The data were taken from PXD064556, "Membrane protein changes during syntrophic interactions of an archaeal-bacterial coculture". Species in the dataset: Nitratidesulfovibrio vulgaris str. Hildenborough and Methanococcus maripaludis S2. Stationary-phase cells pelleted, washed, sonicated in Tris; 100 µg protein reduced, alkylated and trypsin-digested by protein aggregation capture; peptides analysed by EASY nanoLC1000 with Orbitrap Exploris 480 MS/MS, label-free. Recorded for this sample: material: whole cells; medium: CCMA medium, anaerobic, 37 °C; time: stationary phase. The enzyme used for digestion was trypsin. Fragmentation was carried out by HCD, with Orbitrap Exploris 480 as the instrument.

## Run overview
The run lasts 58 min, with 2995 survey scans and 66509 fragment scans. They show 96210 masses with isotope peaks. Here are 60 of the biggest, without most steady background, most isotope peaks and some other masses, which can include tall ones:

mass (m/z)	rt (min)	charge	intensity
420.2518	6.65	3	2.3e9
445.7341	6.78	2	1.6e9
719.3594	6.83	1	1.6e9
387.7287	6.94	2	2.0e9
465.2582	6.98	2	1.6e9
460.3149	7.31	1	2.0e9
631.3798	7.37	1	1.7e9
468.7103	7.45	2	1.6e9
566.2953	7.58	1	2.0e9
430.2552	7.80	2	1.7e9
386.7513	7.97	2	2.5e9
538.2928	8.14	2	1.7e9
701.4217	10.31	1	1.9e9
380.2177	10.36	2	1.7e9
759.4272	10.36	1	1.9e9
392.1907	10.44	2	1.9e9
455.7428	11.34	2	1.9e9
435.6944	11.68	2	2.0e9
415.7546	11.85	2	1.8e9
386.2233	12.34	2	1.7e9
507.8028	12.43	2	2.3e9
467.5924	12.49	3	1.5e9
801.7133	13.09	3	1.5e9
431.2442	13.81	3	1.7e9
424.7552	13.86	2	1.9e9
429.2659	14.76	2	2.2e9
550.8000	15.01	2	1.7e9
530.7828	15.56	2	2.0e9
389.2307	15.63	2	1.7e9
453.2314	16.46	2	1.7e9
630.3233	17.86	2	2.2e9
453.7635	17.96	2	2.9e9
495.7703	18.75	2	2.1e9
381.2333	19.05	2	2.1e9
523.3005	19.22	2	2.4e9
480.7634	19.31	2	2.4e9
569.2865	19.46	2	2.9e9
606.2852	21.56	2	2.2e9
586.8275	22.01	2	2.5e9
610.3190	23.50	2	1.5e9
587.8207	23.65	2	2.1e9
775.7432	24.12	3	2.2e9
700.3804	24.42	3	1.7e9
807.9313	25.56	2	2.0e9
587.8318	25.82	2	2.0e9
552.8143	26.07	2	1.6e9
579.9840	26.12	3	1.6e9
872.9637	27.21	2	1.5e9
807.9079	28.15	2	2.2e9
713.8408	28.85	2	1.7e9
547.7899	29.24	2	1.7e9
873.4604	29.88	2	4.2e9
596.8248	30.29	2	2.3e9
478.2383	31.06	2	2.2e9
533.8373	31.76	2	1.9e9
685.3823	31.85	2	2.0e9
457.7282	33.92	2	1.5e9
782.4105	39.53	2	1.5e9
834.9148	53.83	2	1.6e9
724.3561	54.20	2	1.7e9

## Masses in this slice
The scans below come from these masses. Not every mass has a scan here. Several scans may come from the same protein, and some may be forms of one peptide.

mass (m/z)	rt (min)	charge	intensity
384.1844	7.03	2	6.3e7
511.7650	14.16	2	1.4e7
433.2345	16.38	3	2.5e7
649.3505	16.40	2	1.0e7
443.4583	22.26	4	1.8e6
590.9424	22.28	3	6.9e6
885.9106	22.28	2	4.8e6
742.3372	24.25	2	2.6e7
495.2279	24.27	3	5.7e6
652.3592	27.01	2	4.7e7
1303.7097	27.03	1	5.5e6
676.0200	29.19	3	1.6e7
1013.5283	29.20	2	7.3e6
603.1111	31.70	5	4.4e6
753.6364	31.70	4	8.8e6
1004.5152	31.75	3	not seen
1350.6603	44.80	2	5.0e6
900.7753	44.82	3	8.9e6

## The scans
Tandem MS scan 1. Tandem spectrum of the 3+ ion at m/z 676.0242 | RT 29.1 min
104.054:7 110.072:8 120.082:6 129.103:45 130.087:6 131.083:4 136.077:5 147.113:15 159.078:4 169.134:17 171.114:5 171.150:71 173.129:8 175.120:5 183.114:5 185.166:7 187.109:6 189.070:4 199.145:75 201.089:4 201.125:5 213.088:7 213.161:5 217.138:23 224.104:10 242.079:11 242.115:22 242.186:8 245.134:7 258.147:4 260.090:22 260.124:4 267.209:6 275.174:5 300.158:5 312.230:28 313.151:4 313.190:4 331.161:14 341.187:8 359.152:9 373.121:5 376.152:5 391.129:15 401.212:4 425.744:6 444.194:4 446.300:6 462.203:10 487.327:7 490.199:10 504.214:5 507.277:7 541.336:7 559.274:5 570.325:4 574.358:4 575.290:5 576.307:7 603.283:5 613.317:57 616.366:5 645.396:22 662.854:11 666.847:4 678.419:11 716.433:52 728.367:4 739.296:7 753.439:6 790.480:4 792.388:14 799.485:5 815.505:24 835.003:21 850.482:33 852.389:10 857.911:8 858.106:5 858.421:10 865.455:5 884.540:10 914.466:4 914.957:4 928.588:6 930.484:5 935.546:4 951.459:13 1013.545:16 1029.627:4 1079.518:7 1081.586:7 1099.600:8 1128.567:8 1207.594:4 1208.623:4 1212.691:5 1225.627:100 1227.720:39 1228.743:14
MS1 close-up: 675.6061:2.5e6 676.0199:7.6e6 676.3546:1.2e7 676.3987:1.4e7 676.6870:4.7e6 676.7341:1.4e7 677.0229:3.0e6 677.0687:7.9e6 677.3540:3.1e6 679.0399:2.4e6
Possible identities:
#1 VVLMGSDVPDYPHELVQK, probability 90%
From: Glycosyltransferase (DVU_1891, Q72AU9, Nitratidesulfovibrio vulgaris)
Peak annotations: imm. M at 104.054, imm. H at 110.072, y1-H2O at 129.103, y1-NH3 at 130.087, imm. Y at 136.077, y1 at 147.113, a2 at 171.150, int VL-CO at 185.166, int MG at 189.070, b2 at 199.145, int PD at 213.088, int VL at 213.161, int LM-CO at 217.138, int GSD-H2O at 242.079, int LM at 245.134, y2-NH3 at 258.147, int GSD at 260.090, y2 at 275.174, b3 at 312.230, int PDY at 376.152, int MGSD at 391.129, y7++ at 425.744, y4 at 487.327, y8++ at 507.277, y10++ at 613.317, y5 at 616.366, y11++ at 662.854, y14++ at 792.388, y7 at 850.482, y15++ at 857.911, y8 at 1013.545, y9 at 1128.567, y10 at 1225.627
Probably co-isolated: ASTVAEIKPTTLVAAQSLVK [z=3] - b2 at 159.078, b3 at 260.124, y4 at 446.300, b6 at 559.274, y5 at 574.358, y6 at 645.396, y7 at 716.433, y8 at 815.505, y9 at 928.588, b11 at 1099.600, b12 at 1212.691

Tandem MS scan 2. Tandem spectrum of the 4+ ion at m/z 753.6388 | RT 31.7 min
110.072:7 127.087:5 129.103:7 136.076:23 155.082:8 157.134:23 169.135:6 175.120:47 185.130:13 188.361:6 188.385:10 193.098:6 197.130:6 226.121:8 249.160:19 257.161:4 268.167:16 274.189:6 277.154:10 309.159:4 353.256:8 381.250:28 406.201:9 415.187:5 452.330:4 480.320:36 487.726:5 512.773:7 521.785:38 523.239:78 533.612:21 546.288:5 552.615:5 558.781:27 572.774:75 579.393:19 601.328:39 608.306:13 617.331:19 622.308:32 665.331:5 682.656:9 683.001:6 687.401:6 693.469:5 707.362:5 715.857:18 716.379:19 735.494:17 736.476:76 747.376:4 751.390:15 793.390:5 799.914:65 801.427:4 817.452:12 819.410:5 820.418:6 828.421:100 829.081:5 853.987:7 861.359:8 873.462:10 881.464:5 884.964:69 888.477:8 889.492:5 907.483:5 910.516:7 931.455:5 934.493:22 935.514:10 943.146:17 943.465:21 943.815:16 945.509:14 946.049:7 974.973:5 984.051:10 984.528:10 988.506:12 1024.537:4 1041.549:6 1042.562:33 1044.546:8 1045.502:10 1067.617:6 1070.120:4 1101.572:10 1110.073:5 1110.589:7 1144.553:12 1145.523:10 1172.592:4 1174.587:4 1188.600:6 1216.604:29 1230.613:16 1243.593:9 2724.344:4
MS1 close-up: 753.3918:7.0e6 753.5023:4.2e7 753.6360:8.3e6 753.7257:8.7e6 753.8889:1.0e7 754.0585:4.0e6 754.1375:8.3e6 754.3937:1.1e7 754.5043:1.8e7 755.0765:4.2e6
Possible identities:
#1 ALDDLHQHDVVIGPANDGGYYLIGFRR, probability 99%
From: Glycosyltransferase (DVU_1891, Q72AU9, Nitratidesulfovibrio vulgaris)
Peak annotations: imm. H at 110.072, int GP-CO at 127.087, imm. Y at 136.076, int GP at 155.082, a2 at 157.134, y1 at 175.120, b2 at 185.130, int GPA at 226.121, int YL-CO at 249.160, int IGP at 268.167, int YL at 277.154, b4 at 415.187, b9++ at 523.239, y14+++ at 533.612, y15+++ at 552.615, b10++ at 572.774, y10++ at 601.328, b11++ at 622.308, b6 at 665.331, b13++ at 707.362, y12++ at 715.857, b14-NH3++ at 747.376, y13++ at 751.390, b7 at 793.390, y14++ at 799.914, y15-H2O++ at 819.410, y15++ at 828.421, y16++ at 884.964, y17++ at 934.493, y25+++ at 943.146, y19++ at 1041.549, y20-NH3++ at 1101.572, y20++ at 1110.073, b10 at 1144.553, b23-NH3++ at 1230.613, b11 at 1243.593
Probably co-isolated: GYYVRLEYTAPGATVAELER [z=3] - y4 at 546.288, y5 at 617.331, y8 at 888.477, y9 at 945.509, y10 at 1042.562, b10 at 1216.604

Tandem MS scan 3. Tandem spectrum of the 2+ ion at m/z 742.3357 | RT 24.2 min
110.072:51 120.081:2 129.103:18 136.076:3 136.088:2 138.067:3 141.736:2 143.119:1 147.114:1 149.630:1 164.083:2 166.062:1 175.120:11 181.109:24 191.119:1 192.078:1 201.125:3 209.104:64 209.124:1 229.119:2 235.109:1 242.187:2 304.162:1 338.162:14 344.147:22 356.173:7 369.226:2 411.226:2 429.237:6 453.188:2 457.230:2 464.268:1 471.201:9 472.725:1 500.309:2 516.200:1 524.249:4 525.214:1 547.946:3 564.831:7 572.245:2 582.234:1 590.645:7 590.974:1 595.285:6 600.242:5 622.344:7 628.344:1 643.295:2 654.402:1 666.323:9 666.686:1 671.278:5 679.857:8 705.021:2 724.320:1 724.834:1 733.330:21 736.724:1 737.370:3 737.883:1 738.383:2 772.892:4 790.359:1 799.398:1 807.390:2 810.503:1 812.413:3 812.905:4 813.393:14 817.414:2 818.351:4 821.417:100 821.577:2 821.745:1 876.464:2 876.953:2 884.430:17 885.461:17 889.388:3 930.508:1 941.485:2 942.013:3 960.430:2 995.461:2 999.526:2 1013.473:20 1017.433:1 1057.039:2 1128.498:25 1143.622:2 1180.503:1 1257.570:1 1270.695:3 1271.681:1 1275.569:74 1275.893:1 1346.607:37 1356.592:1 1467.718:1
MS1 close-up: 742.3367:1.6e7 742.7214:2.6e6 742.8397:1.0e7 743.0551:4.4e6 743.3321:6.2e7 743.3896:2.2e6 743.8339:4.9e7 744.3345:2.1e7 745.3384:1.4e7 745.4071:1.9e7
Possible identities:
#1 HAFDEAFAAGYER, probability 99%
From: Glycosyltransferase (DVU_1891, Q72AU9, Nitratidesulfovibrio vulgaris)
Peak annotations: imm. H at 110.072, imm. F at 120.081, imm. Y at 136.076, y1 at 175.120, a2 at 181.109, b2 at 209.104, y2 at 304.162, b3-H2O at 338.162, b3 at 356.173, b4-H2O at 453.188, b4 at 471.201, y4 at 524.249, a5 at 572.245, b5-H2O at 582.234, y5 at 595.285, b5 at 600.242, y6 at 666.323, b6 at 671.278, parent-H2O++ at 733.330, a7 at 790.359, y7 at 813.393, b7 at 818.351, y8 at 884.430, b8 at 889.388, b9 at 960.430, y9-H2O at 995.461, y9 at 1013.473, y10 at 1128.498, b11 at 1180.503, y11-H2O at 1257.570, y11 at 1275.569, y12 at 1346.607

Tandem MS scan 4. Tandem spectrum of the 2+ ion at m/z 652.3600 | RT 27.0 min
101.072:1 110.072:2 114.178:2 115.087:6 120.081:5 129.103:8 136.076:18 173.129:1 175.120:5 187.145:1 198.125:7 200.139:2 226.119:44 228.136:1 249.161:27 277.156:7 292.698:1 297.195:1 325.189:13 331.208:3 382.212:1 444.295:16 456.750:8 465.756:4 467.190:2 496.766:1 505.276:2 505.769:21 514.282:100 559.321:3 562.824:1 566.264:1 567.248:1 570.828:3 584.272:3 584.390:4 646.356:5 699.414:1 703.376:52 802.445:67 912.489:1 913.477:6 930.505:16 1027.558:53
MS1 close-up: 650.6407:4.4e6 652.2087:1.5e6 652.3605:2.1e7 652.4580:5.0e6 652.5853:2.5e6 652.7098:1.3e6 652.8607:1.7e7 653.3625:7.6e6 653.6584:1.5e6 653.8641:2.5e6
Possible identities:
#1 YLPQVGSDLGVR, probability 99%
From: Glycosyltransferase (DVU_1891, Q72AU9, Nitratidesulfovibrio vulgaris)
Peak annotations: imm. Q at 101.072, imm. Y at 136.076, y1 at 175.120, int PQ-CO at 198.125, int QV-CO at 200.139, int PQ at 226.119, int QV at 228.136, a2 at 249.161, b2 at 277.156, int PQV at 325.189, y3 at 331.208, int PQVG at 382.212, y4 at 444.295, y9-H2O++ at 456.750, y9++ at 465.756, y10-H2O++ at 505.276, y10-NH3++ at 505.769, y10++ at 514.282, y5 at 559.321, y11++ at 570.828, int PQVGSD at 584.272, y6 at 646.356, y7 at 703.376, y8 at 802.445, y9-H2O at 912.489, y9-NH3 at 913.477, y9 at 930.505, y10 at 1027.558

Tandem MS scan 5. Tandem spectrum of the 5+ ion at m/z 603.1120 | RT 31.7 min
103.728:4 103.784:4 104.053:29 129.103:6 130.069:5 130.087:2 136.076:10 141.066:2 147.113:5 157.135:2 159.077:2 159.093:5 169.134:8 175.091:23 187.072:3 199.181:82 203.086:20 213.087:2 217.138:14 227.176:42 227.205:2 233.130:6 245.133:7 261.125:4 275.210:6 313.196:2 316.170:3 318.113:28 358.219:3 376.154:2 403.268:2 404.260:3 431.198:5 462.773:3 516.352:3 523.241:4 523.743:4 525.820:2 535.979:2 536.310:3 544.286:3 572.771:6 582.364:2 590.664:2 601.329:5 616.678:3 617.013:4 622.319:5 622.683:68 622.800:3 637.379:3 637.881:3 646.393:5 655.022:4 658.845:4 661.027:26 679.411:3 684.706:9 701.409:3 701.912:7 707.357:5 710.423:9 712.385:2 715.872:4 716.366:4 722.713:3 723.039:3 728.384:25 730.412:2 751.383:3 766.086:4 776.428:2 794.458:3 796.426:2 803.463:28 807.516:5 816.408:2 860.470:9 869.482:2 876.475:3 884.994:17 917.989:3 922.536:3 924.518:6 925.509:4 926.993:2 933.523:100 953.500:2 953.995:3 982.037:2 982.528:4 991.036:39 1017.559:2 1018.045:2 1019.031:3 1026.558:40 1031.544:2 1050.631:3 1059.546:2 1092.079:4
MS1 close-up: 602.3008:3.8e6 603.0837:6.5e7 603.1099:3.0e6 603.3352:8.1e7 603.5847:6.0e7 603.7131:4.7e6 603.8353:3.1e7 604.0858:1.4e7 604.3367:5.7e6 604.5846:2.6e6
Same neutral mass as scan 2, at another charge and at about the same time. Shared peaks include scan 2's b9++, b10++, b11++, b13++, y10++, y12++ and y13++.
Possible identities:
#1 ALDDLHQHDVVIGPANDGGYYLIGFRR, probability 90%
From: Glycosyltransferase (DVU_1891, Q72AU9, Nitratidesulfovibrio vulgaris)
Peak annotations: imm. Y at 136.076, a2 at 157.135, y7++ at 462.773, b9++ at 523.241, b9++ 13C at 523.743, b10++ at 572.771, y10++ at 601.329, b11++ at 622.319, y11++ at 658.845, b13++ at 707.357, y12++ at 715.872, y13++ at 751.383

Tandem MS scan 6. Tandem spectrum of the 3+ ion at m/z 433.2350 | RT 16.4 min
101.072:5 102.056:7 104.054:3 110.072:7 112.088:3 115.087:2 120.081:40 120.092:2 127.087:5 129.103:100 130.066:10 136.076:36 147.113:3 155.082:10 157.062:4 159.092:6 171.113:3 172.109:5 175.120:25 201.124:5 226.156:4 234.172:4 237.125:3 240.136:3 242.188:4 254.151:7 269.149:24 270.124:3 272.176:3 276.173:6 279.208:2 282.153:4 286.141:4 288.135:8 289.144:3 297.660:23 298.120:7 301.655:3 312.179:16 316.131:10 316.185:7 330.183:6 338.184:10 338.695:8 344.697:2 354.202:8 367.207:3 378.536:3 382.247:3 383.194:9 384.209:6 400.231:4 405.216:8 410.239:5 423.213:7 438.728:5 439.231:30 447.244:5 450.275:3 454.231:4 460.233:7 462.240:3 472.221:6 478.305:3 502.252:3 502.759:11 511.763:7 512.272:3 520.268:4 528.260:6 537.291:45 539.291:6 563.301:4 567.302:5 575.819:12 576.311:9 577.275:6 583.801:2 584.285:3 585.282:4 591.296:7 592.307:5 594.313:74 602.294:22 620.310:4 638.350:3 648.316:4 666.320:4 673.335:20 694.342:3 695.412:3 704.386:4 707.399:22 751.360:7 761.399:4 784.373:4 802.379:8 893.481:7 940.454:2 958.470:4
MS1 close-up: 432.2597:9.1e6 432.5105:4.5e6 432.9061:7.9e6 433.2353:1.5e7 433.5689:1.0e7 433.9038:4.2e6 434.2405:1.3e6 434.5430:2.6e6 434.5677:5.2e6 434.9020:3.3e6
Possible identities:
#1 FKEWLGPQHR, probability 99%
From: Glycosyltransferase (DVU_1891, Q72AU9, Nitratidesulfovibrio vulgaris)
Peak annotations: imm. Q at 101.072, imm. E at 102.056, imm. H at 110.072, imm. R-NH3 at 112.088, imm. F at 120.081, int GP-CO at 127.087, int GP at 155.082, imm. W at 159.092, int LG at 171.113, y1 at 175.120, y4++ at 269.149, b2 at 276.173, int EW-CO at 288.135, y5-NH3++ at 289.144, y5++ at 297.660, int EW-H2O at 298.120, y2 at 312.179, int EW at 316.131, y6++ at 354.202, y9+++ at 384.209, b3 at 405.216, y3-NH3 at 423.213, y7-NH3++ at 438.728, y7++ at 447.244, y8-H2O++ at 502.759, y8++ at 511.763, y4-NH3 at 520.268, y4 at 537.291, a4 at 563.301, y9-NH3++ at 567.302, y9++ at 575.819, b4 at 591.296, y5 at 594.313, b5 at 704.386, y6 at 707.399, b6 at 761.399, y7 at 893.481

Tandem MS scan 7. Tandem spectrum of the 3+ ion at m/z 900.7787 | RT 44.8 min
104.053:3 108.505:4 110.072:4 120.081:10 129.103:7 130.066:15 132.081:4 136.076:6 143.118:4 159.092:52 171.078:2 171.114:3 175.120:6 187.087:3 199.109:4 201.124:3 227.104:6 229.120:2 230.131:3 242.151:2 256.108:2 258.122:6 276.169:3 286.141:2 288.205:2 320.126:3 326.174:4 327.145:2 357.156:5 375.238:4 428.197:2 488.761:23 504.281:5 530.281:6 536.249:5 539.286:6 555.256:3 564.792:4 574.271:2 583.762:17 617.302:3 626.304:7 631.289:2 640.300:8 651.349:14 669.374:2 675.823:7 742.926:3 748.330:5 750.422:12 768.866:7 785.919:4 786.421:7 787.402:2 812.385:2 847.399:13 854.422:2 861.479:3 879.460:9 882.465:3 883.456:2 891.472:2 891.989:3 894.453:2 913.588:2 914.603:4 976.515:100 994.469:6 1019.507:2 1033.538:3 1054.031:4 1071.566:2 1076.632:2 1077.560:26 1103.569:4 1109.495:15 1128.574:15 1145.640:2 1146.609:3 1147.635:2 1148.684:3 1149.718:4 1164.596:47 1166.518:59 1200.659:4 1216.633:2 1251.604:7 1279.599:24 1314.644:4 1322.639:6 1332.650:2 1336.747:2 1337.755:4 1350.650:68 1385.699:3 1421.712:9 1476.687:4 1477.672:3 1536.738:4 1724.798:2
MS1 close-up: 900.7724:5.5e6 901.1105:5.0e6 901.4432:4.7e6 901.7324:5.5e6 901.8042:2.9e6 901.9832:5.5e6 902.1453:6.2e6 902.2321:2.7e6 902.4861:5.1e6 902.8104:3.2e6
Possible identities:
#1 DTYRPDVFDGIAWSTPEVFEVTR, probability 99%
From: Glycosyltransferase (DVU_1891, Q72AU9, Nitratidesulfovibrio vulgaris)
Peak annotations: imm. F at 120.081, imm. Y at 136.076, int GI-CO at 143.118, imm. W at 159.092, int GI at 171.114, y1 at 175.120, int TP at 199.109, int VT at 201.124, int PE at 227.104, int EV at 229.120, int GIA at 242.151, y2 at 276.169, int DGI at 286.141, int FDG at 320.126, int PEV at 326.174, y3 at 375.238, y8++ at 488.761, y4 at 504.281, y9-H2O++ at 530.281, b4 at 536.249, y9++ at 539.286, b9++ at 555.256, b10++ at 583.762, b11++ at 640.300, y5 at 651.349, b12++ at 675.823, b6 at 748.330, y6 at 750.422, b13++ at 768.866, y14-H2O++ at 787.402, b14++ at 812.385, b7 at 847.399, y7 at 879.460, y8 at 976.515, b8 at 994.469, y9 at 1077.560, b9 at 1109.495, y10 at 1164.596, b10 at 1166.518, a11 at 1251.604, b11 at 1279.599, a12 at 1322.639, b12 at 1350.650, y12 at 1421.712, b15 at 1724.798

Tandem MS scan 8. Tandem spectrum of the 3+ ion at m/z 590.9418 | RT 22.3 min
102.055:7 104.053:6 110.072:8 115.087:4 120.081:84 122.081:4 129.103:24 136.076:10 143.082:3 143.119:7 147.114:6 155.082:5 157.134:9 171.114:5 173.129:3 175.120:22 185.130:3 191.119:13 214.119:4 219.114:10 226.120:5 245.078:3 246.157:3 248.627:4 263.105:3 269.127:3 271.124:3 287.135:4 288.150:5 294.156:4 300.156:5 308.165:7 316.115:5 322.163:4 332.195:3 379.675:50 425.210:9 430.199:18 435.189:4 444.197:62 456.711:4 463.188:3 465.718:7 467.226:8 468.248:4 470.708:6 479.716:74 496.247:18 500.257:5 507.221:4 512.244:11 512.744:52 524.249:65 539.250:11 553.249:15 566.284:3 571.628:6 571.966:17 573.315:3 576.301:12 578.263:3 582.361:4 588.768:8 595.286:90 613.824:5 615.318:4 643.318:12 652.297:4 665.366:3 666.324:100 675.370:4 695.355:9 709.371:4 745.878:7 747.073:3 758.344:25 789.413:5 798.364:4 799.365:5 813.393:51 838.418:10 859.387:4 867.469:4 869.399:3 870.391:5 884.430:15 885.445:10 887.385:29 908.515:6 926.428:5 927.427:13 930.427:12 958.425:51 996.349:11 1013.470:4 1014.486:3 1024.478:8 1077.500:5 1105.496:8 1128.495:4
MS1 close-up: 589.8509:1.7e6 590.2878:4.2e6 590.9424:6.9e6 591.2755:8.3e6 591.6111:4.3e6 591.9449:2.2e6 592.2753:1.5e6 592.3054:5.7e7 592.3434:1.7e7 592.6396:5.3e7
Against scan 3, the neutral mass is about 287.15 Da heavier. The peaks in common include that scan's y1, y4, y5, y6, y7, y8, y9 and y10. Shifted by that mass: scan 3's b2 to 496.247 (b4 here), b3 to 643.318 (b5 here), b4 to 758.344 (b6 here), b5 to 887.385 (b7 here), b6 to 958.425 (b8 here).
Possible identities:
#1 MRHAFDEAFAAGYER, probability 99%
From: Glycosyltransferase (DVU_1891, Q72AU9, Nitratidesulfovibrio vulgaris)
Peak annotations: imm. E at 102.055, imm. M at 104.053, imm. H at 110.072, int AA-CO at 115.087, imm. F at 120.081, imm. Y at 136.076, int AA at 143.082, y1 at 175.120, int AF-CO at 191.119, int AF at 219.114, int DE at 245.078, b4++ at 248.627, int FD at 263.105, b2-NH3 at 271.124, y2-NH3 at 287.135, b2 at 288.150, int DEA at 316.115, b5++ at 322.163, b6++ at 379.675, b3 at 425.210, b7-H2O++ at 435.189, b7++ at 444.197, y3 at 467.226, b8-H2O++ at 470.708, b8++ at 479.716, b4 at 496.247, y4-NH3 at 507.221, y4 at 524.249, b9++ at 553.249, y5-NH3 at 578.263, b10++ at 588.768, y5 at 595.286, a5 at 615.318, b5 at 643.318, y6 at 666.324, b6 at 758.344, y7 at 813.393, a7 at 859.387, y8 at 884.430, b7 at 887.385, a8 at 930.427, b8 at 958.425, y9 at 1013.470, a9 at 1077.500, b9 at 1105.496, y10 at 1128.495

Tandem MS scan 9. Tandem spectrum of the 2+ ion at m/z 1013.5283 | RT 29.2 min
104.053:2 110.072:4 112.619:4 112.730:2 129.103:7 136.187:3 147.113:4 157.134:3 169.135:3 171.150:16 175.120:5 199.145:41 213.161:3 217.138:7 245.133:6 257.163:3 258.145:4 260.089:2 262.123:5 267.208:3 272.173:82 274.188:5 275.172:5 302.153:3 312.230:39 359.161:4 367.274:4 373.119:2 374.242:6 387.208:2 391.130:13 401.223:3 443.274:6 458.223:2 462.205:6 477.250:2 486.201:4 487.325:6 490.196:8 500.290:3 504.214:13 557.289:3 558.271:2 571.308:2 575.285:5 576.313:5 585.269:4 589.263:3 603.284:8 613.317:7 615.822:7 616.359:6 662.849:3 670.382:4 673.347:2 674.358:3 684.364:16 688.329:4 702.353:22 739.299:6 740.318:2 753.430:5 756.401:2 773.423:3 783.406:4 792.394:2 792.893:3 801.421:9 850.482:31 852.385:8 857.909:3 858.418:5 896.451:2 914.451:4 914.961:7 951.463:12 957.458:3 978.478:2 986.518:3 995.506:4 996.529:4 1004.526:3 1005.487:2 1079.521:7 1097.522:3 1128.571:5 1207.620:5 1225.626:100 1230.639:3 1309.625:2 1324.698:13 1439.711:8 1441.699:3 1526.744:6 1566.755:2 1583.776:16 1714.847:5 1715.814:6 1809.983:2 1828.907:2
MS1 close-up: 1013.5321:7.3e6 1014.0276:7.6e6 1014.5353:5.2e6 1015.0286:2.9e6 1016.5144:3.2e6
The same neutral mass as scan 1, in a different charge state and at about the same time. The peaks in common include that scan's y4, y7, y9, y10, y10++, y11++, y14++ and y15++.
Possible identities:
#1 VVLMGSDVPDYPHELVQK, probability 99%
From: Glycosyltransferase (DVU_1891, Q72AU9, Nitratidesulfovibrio vulgaris)
Peak annotations: imm. M at 104.053, imm. H at 110.072, y1-H2O at 129.103, y1 at 147.113, a2 at 171.150, b2 at 199.145, int VL at 213.161, int LM-CO at 217.138, int LM at 245.133, y2-H2O at 257.163, y2-NH3 at 258.145, int GSD at 260.089, y2 at 275.172, int LMG at 302.153, b3 at 312.230, y3 at 374.242, int MGSD at 391.130, int VLMG at 401.223, b4 at 443.274, int PHEL at 477.250, y4 at 487.325, b5 at 500.290, int PHELV at 576.313, y10++ at 613.317, y11++ at 662.849, a7 at 674.358, b7 at 702.353, y6 at 753.430, a8 at 773.423, b8-H2O at 783.406, y14++ at 792.394, y14++ 13C at 792.893, b8 at 801.421, y7 at 850.482, y15++ at 857.909, y15++ 13C at 858.418, y16++ at 914.451, y8-NH3 at 996.529, parent-H2O++ at 1004.526, y9 at 1128.571, y10-H2O at 1207.620, y10 at 1225.626, y11 at 1324.698, y12 at 1439.711, y13 at 1526.744, y14-NH3 at 1566.755, y14 at 1583.776

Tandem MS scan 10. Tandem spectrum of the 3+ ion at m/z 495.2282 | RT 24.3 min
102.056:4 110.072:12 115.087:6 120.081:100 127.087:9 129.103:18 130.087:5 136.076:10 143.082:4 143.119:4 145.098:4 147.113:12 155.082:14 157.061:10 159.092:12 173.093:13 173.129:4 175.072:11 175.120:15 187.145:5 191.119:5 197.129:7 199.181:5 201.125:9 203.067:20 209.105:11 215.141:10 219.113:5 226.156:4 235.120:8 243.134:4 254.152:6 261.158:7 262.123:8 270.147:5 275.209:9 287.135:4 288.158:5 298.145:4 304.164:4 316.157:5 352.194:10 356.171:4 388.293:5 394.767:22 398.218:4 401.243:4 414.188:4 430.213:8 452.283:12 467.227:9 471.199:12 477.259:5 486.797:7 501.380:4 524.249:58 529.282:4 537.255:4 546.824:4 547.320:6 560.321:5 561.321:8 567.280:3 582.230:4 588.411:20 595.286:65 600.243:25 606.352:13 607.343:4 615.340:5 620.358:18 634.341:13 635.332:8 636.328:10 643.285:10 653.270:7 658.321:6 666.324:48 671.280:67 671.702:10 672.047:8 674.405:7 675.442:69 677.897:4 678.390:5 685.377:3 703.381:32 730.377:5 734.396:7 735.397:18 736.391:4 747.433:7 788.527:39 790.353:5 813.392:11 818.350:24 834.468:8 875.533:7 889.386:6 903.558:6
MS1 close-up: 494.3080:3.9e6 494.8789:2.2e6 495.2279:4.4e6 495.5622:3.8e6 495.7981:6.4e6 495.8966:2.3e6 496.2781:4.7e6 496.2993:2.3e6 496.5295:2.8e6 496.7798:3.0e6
The same neutral mass as scan 3, in a different charge state and at about the same time. The peaks in common include that scan's b7, b8, y1, y2, y4, y5, y6 and y7.
Possible identities:
#1 HAFDEAFAAGYER, probability 99%
From: Glycosyltransferase (DVU_1891, Q72AU9, Nitratidesulfovibrio vulgaris)
Peak annotations: imm. E at 102.056, imm. H at 110.072, int AA-CO at 115.087, imm. F at 120.081, imm. Y at 136.076, int AA at 143.082, y1 at 175.120, int AF-CO at 191.119, b2 at 209.105, int AF at 219.113, y2-NH3 at 287.135, y5++ at 298.145, y2 at 304.164, b3 at 356.171, y3 at 467.227, b4 at 471.199, y4 at 524.249, b5-H2O at 582.230, y5 at 595.286, b5 at 600.243, a6 at 643.285, b6-H2O at 653.270, y6 at 666.324, b6 at 671.280, a7 at 790.353, y7 at 813.392, b7 at 818.350, b8 at 889.386

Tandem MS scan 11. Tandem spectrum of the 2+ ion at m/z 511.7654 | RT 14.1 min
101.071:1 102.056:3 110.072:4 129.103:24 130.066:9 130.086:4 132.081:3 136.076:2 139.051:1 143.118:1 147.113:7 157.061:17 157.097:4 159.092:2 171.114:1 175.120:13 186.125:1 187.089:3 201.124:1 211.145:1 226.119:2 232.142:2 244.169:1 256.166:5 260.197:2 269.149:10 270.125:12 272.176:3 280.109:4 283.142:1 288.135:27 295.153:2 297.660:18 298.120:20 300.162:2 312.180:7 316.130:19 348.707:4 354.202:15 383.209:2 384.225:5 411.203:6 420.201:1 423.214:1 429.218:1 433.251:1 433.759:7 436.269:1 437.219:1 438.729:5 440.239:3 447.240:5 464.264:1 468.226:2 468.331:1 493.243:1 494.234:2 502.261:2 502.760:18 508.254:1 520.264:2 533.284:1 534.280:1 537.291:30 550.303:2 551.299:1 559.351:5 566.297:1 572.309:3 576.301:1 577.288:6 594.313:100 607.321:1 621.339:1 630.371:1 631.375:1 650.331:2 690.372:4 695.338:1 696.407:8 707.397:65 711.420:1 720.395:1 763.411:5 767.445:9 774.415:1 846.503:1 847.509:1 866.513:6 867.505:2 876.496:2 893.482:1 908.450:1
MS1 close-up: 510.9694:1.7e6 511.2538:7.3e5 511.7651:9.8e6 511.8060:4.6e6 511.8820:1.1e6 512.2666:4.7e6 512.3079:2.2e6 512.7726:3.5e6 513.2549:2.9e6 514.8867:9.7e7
Compared with scan 6, the neutral mass is about 275.17 Da lighter. Recurring here: scan 6's y4, y4++, y5, y5++, y6, y6++, y7 and y7++. Shifted by that mass: scan 6's b4 to 316.130 (b2 here), b5 to 429.218 (b3 here).
Possible identities:
#1 EWLGPQHR, probability 99%
From: Glycosyltransferase (DVU_1891, Q72AU9, Nitratidesulfovibrio vulgaris)
Peak annotations: imm. Q at 101.071, a1 at 102.056, imm. H at 110.072, int LG-CO at 143.118, imm. W at 159.092, int LG at 171.114, y1 at 175.120, int PQ at 226.119, y4++ at 269.149, int GPQ at 283.142, a2 at 288.135, y2-NH3 at 295.153, y5++ at 297.660, b2-H2O at 298.120, y2 at 312.180, b2 at 316.130, y6++ at 354.202, b3-H2O at 411.203, int GPQH at 420.201, y3-NH3 at 423.214, b3 at 429.218, y7-NH3++ at 438.729, y3 at 440.239, y7++ at 447.240, b4-H2O at 468.226, parent-H2O++ at 502.760, y4-NH3 at 520.264, y4 at 537.291, y5-NH3 at 577.288, y5 at 594.313, y6-NH3 at 690.372, y6 at 707.397, y7 at 893.482
Probably co-isolated: GVVAHGELLK [z=2] - y1 at 147.113, b2 at 157.097, b3 at 256.166, y2 at 260.197, b5 at 464.264, b7 at 650.331, y6 at 696.407, b8 at 763.411, y7 at 767.445, y8 at 866.513, b9 at 876.496

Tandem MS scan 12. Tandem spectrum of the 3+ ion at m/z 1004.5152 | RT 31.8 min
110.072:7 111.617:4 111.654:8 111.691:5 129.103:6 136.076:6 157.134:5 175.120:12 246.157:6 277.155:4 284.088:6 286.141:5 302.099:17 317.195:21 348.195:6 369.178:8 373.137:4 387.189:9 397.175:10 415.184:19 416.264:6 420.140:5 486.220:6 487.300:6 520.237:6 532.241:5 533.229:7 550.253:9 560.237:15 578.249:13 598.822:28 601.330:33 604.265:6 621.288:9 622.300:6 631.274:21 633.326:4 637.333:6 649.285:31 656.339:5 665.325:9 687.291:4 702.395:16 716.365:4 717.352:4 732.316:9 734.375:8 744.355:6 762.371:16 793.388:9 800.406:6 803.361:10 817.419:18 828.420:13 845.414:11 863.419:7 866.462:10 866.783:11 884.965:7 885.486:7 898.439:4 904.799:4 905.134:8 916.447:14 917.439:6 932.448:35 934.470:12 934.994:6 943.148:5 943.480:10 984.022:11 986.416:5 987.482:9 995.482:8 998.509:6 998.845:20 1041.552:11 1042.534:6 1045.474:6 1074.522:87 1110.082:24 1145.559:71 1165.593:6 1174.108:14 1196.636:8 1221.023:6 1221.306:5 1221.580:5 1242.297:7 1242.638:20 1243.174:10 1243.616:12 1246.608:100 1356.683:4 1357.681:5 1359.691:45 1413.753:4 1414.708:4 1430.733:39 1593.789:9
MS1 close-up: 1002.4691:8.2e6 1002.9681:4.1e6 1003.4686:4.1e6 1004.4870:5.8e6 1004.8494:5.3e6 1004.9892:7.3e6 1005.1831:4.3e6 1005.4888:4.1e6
Same neutral mass as scan 2, in a different charge state and at about the same time. The peaks in common include scan 2's b7, b11, y1, y10++, y15++, y16++, y19++ and y20++.
Possible identities:
#1 ALDDLHQHDVVIGPANDGGYYLIGFRR, probability 90%
From: Glycosyltransferase (DVU_1891, Q72AU9, Nitratidesulfovibrio vulgaris)
Peak annotations: imm. H at 110.072, imm. Y at 136.076, a2 at 157.134, y1 at 175.120, a4 at 387.189, b4-H2O at 397.175, b4 at 415.184, y10++ at 601.330, a6 at 637.333, b6 at 665.325, b7 at 793.388, y15++ at 828.420, y16++ at 884.965, y24+++ at 904.799, y24+++ 13C at 905.134, y18++ at 984.022, parent-H2O+++ at 998.509, parent-NH3+++ at 998.845, y19++ at 1041.552, b9 at 1045.474, y20++ at 1110.082, y21-NH3++ at 1165.593, y21++ at 1174.108, y22++ at 1242.638, b11 at 1243.616, b12 at 1356.683, b12 13C at 1357.681, y12 at 1430.733
Probably co-isolated: EGDLYALTAAADDSQAVAAR [z=2] - y2 at 246.157, b3 at 302.099, y3 at 317.195, y4 at 416.264, y5 at 487.300, b5 at 578.249, b6 at 649.285, y7 at 702.395, b7 at 762.371, y8 at 817.419, b8 at 863.419, y9 at 932.448, y11 at 1074.522, y12 at 1145.559, y13 at 1246.608, y14 at 1359.691, y16 at 1593.789

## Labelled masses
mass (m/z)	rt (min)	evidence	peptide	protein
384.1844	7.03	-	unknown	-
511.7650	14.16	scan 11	EWLGPQHR	Glycosyltransferase (Q72AU9)
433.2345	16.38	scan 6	FKEWLGPQHR	Glycosyltransferase (Q72AU9)
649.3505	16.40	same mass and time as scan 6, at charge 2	FKEWLGPQHR	Glycosyltransferase (Q72AU9)
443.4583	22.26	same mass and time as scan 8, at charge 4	MRHAFDEAFAAGYER	Glycosyltransferase (Q72AU9)
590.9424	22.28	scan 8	MRHAFDEAFAAGYER	Glycosyltransferase (Q72AU9)
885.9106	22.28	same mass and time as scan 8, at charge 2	MRHAFDEAFAAGYER	Glycosyltransferase (Q72AU9)
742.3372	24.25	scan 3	HAFDEAFAAGYER	Glycosyltransferase (Q72AU9)
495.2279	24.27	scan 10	HAFDEAFAAGYER	Glycosyltransferase (Q72AU9)
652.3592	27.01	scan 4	YLPQVGSDLGVR	Glycosyltransferase (Q72AU9)
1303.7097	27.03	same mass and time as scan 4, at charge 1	YLPQVGSDLGVR	Glycosyltransferase (Q72AU9)
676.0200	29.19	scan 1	VVLMGSDVPDYPHELVQK	Glycosyltransferase (Q72AU9)
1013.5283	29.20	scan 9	VVLMGSDVPDYPHELVQK	Glycosyltransferase (Q72AU9)
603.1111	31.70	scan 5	ALDDLHQHDVVIGPANDGGYYLIGFRR	Glycosyltransferase (Q72AU9)
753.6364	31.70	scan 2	ALDDLHQHDVVIGPANDGGYYLIGFRR	Glycosyltransferase (Q72AU9)
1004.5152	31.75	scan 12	ALDDLHQHDVVIGPANDGGYYLIGFRR	Glycosyltransferase (Q72AU9)
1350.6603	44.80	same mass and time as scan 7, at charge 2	DTYRPDVFDGIAWSTPEVFEVTR	Glycosyltransferase (Q72AU9)
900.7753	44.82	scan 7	DTYRPDVFDGIAWSTPEVFEVTR	Glycosyltransferase (Q72AU9)

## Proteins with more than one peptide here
- Scans 1, 2, 3, 4, 5, 6, 7, 8, 9, 10, 11 and 12: 8 peptides of Glycosyltransferase (DVU_1891, Q72AU9, Nitratidesulfovibrio vulgaris). These scans cover residues 77-181 of its 253 residues.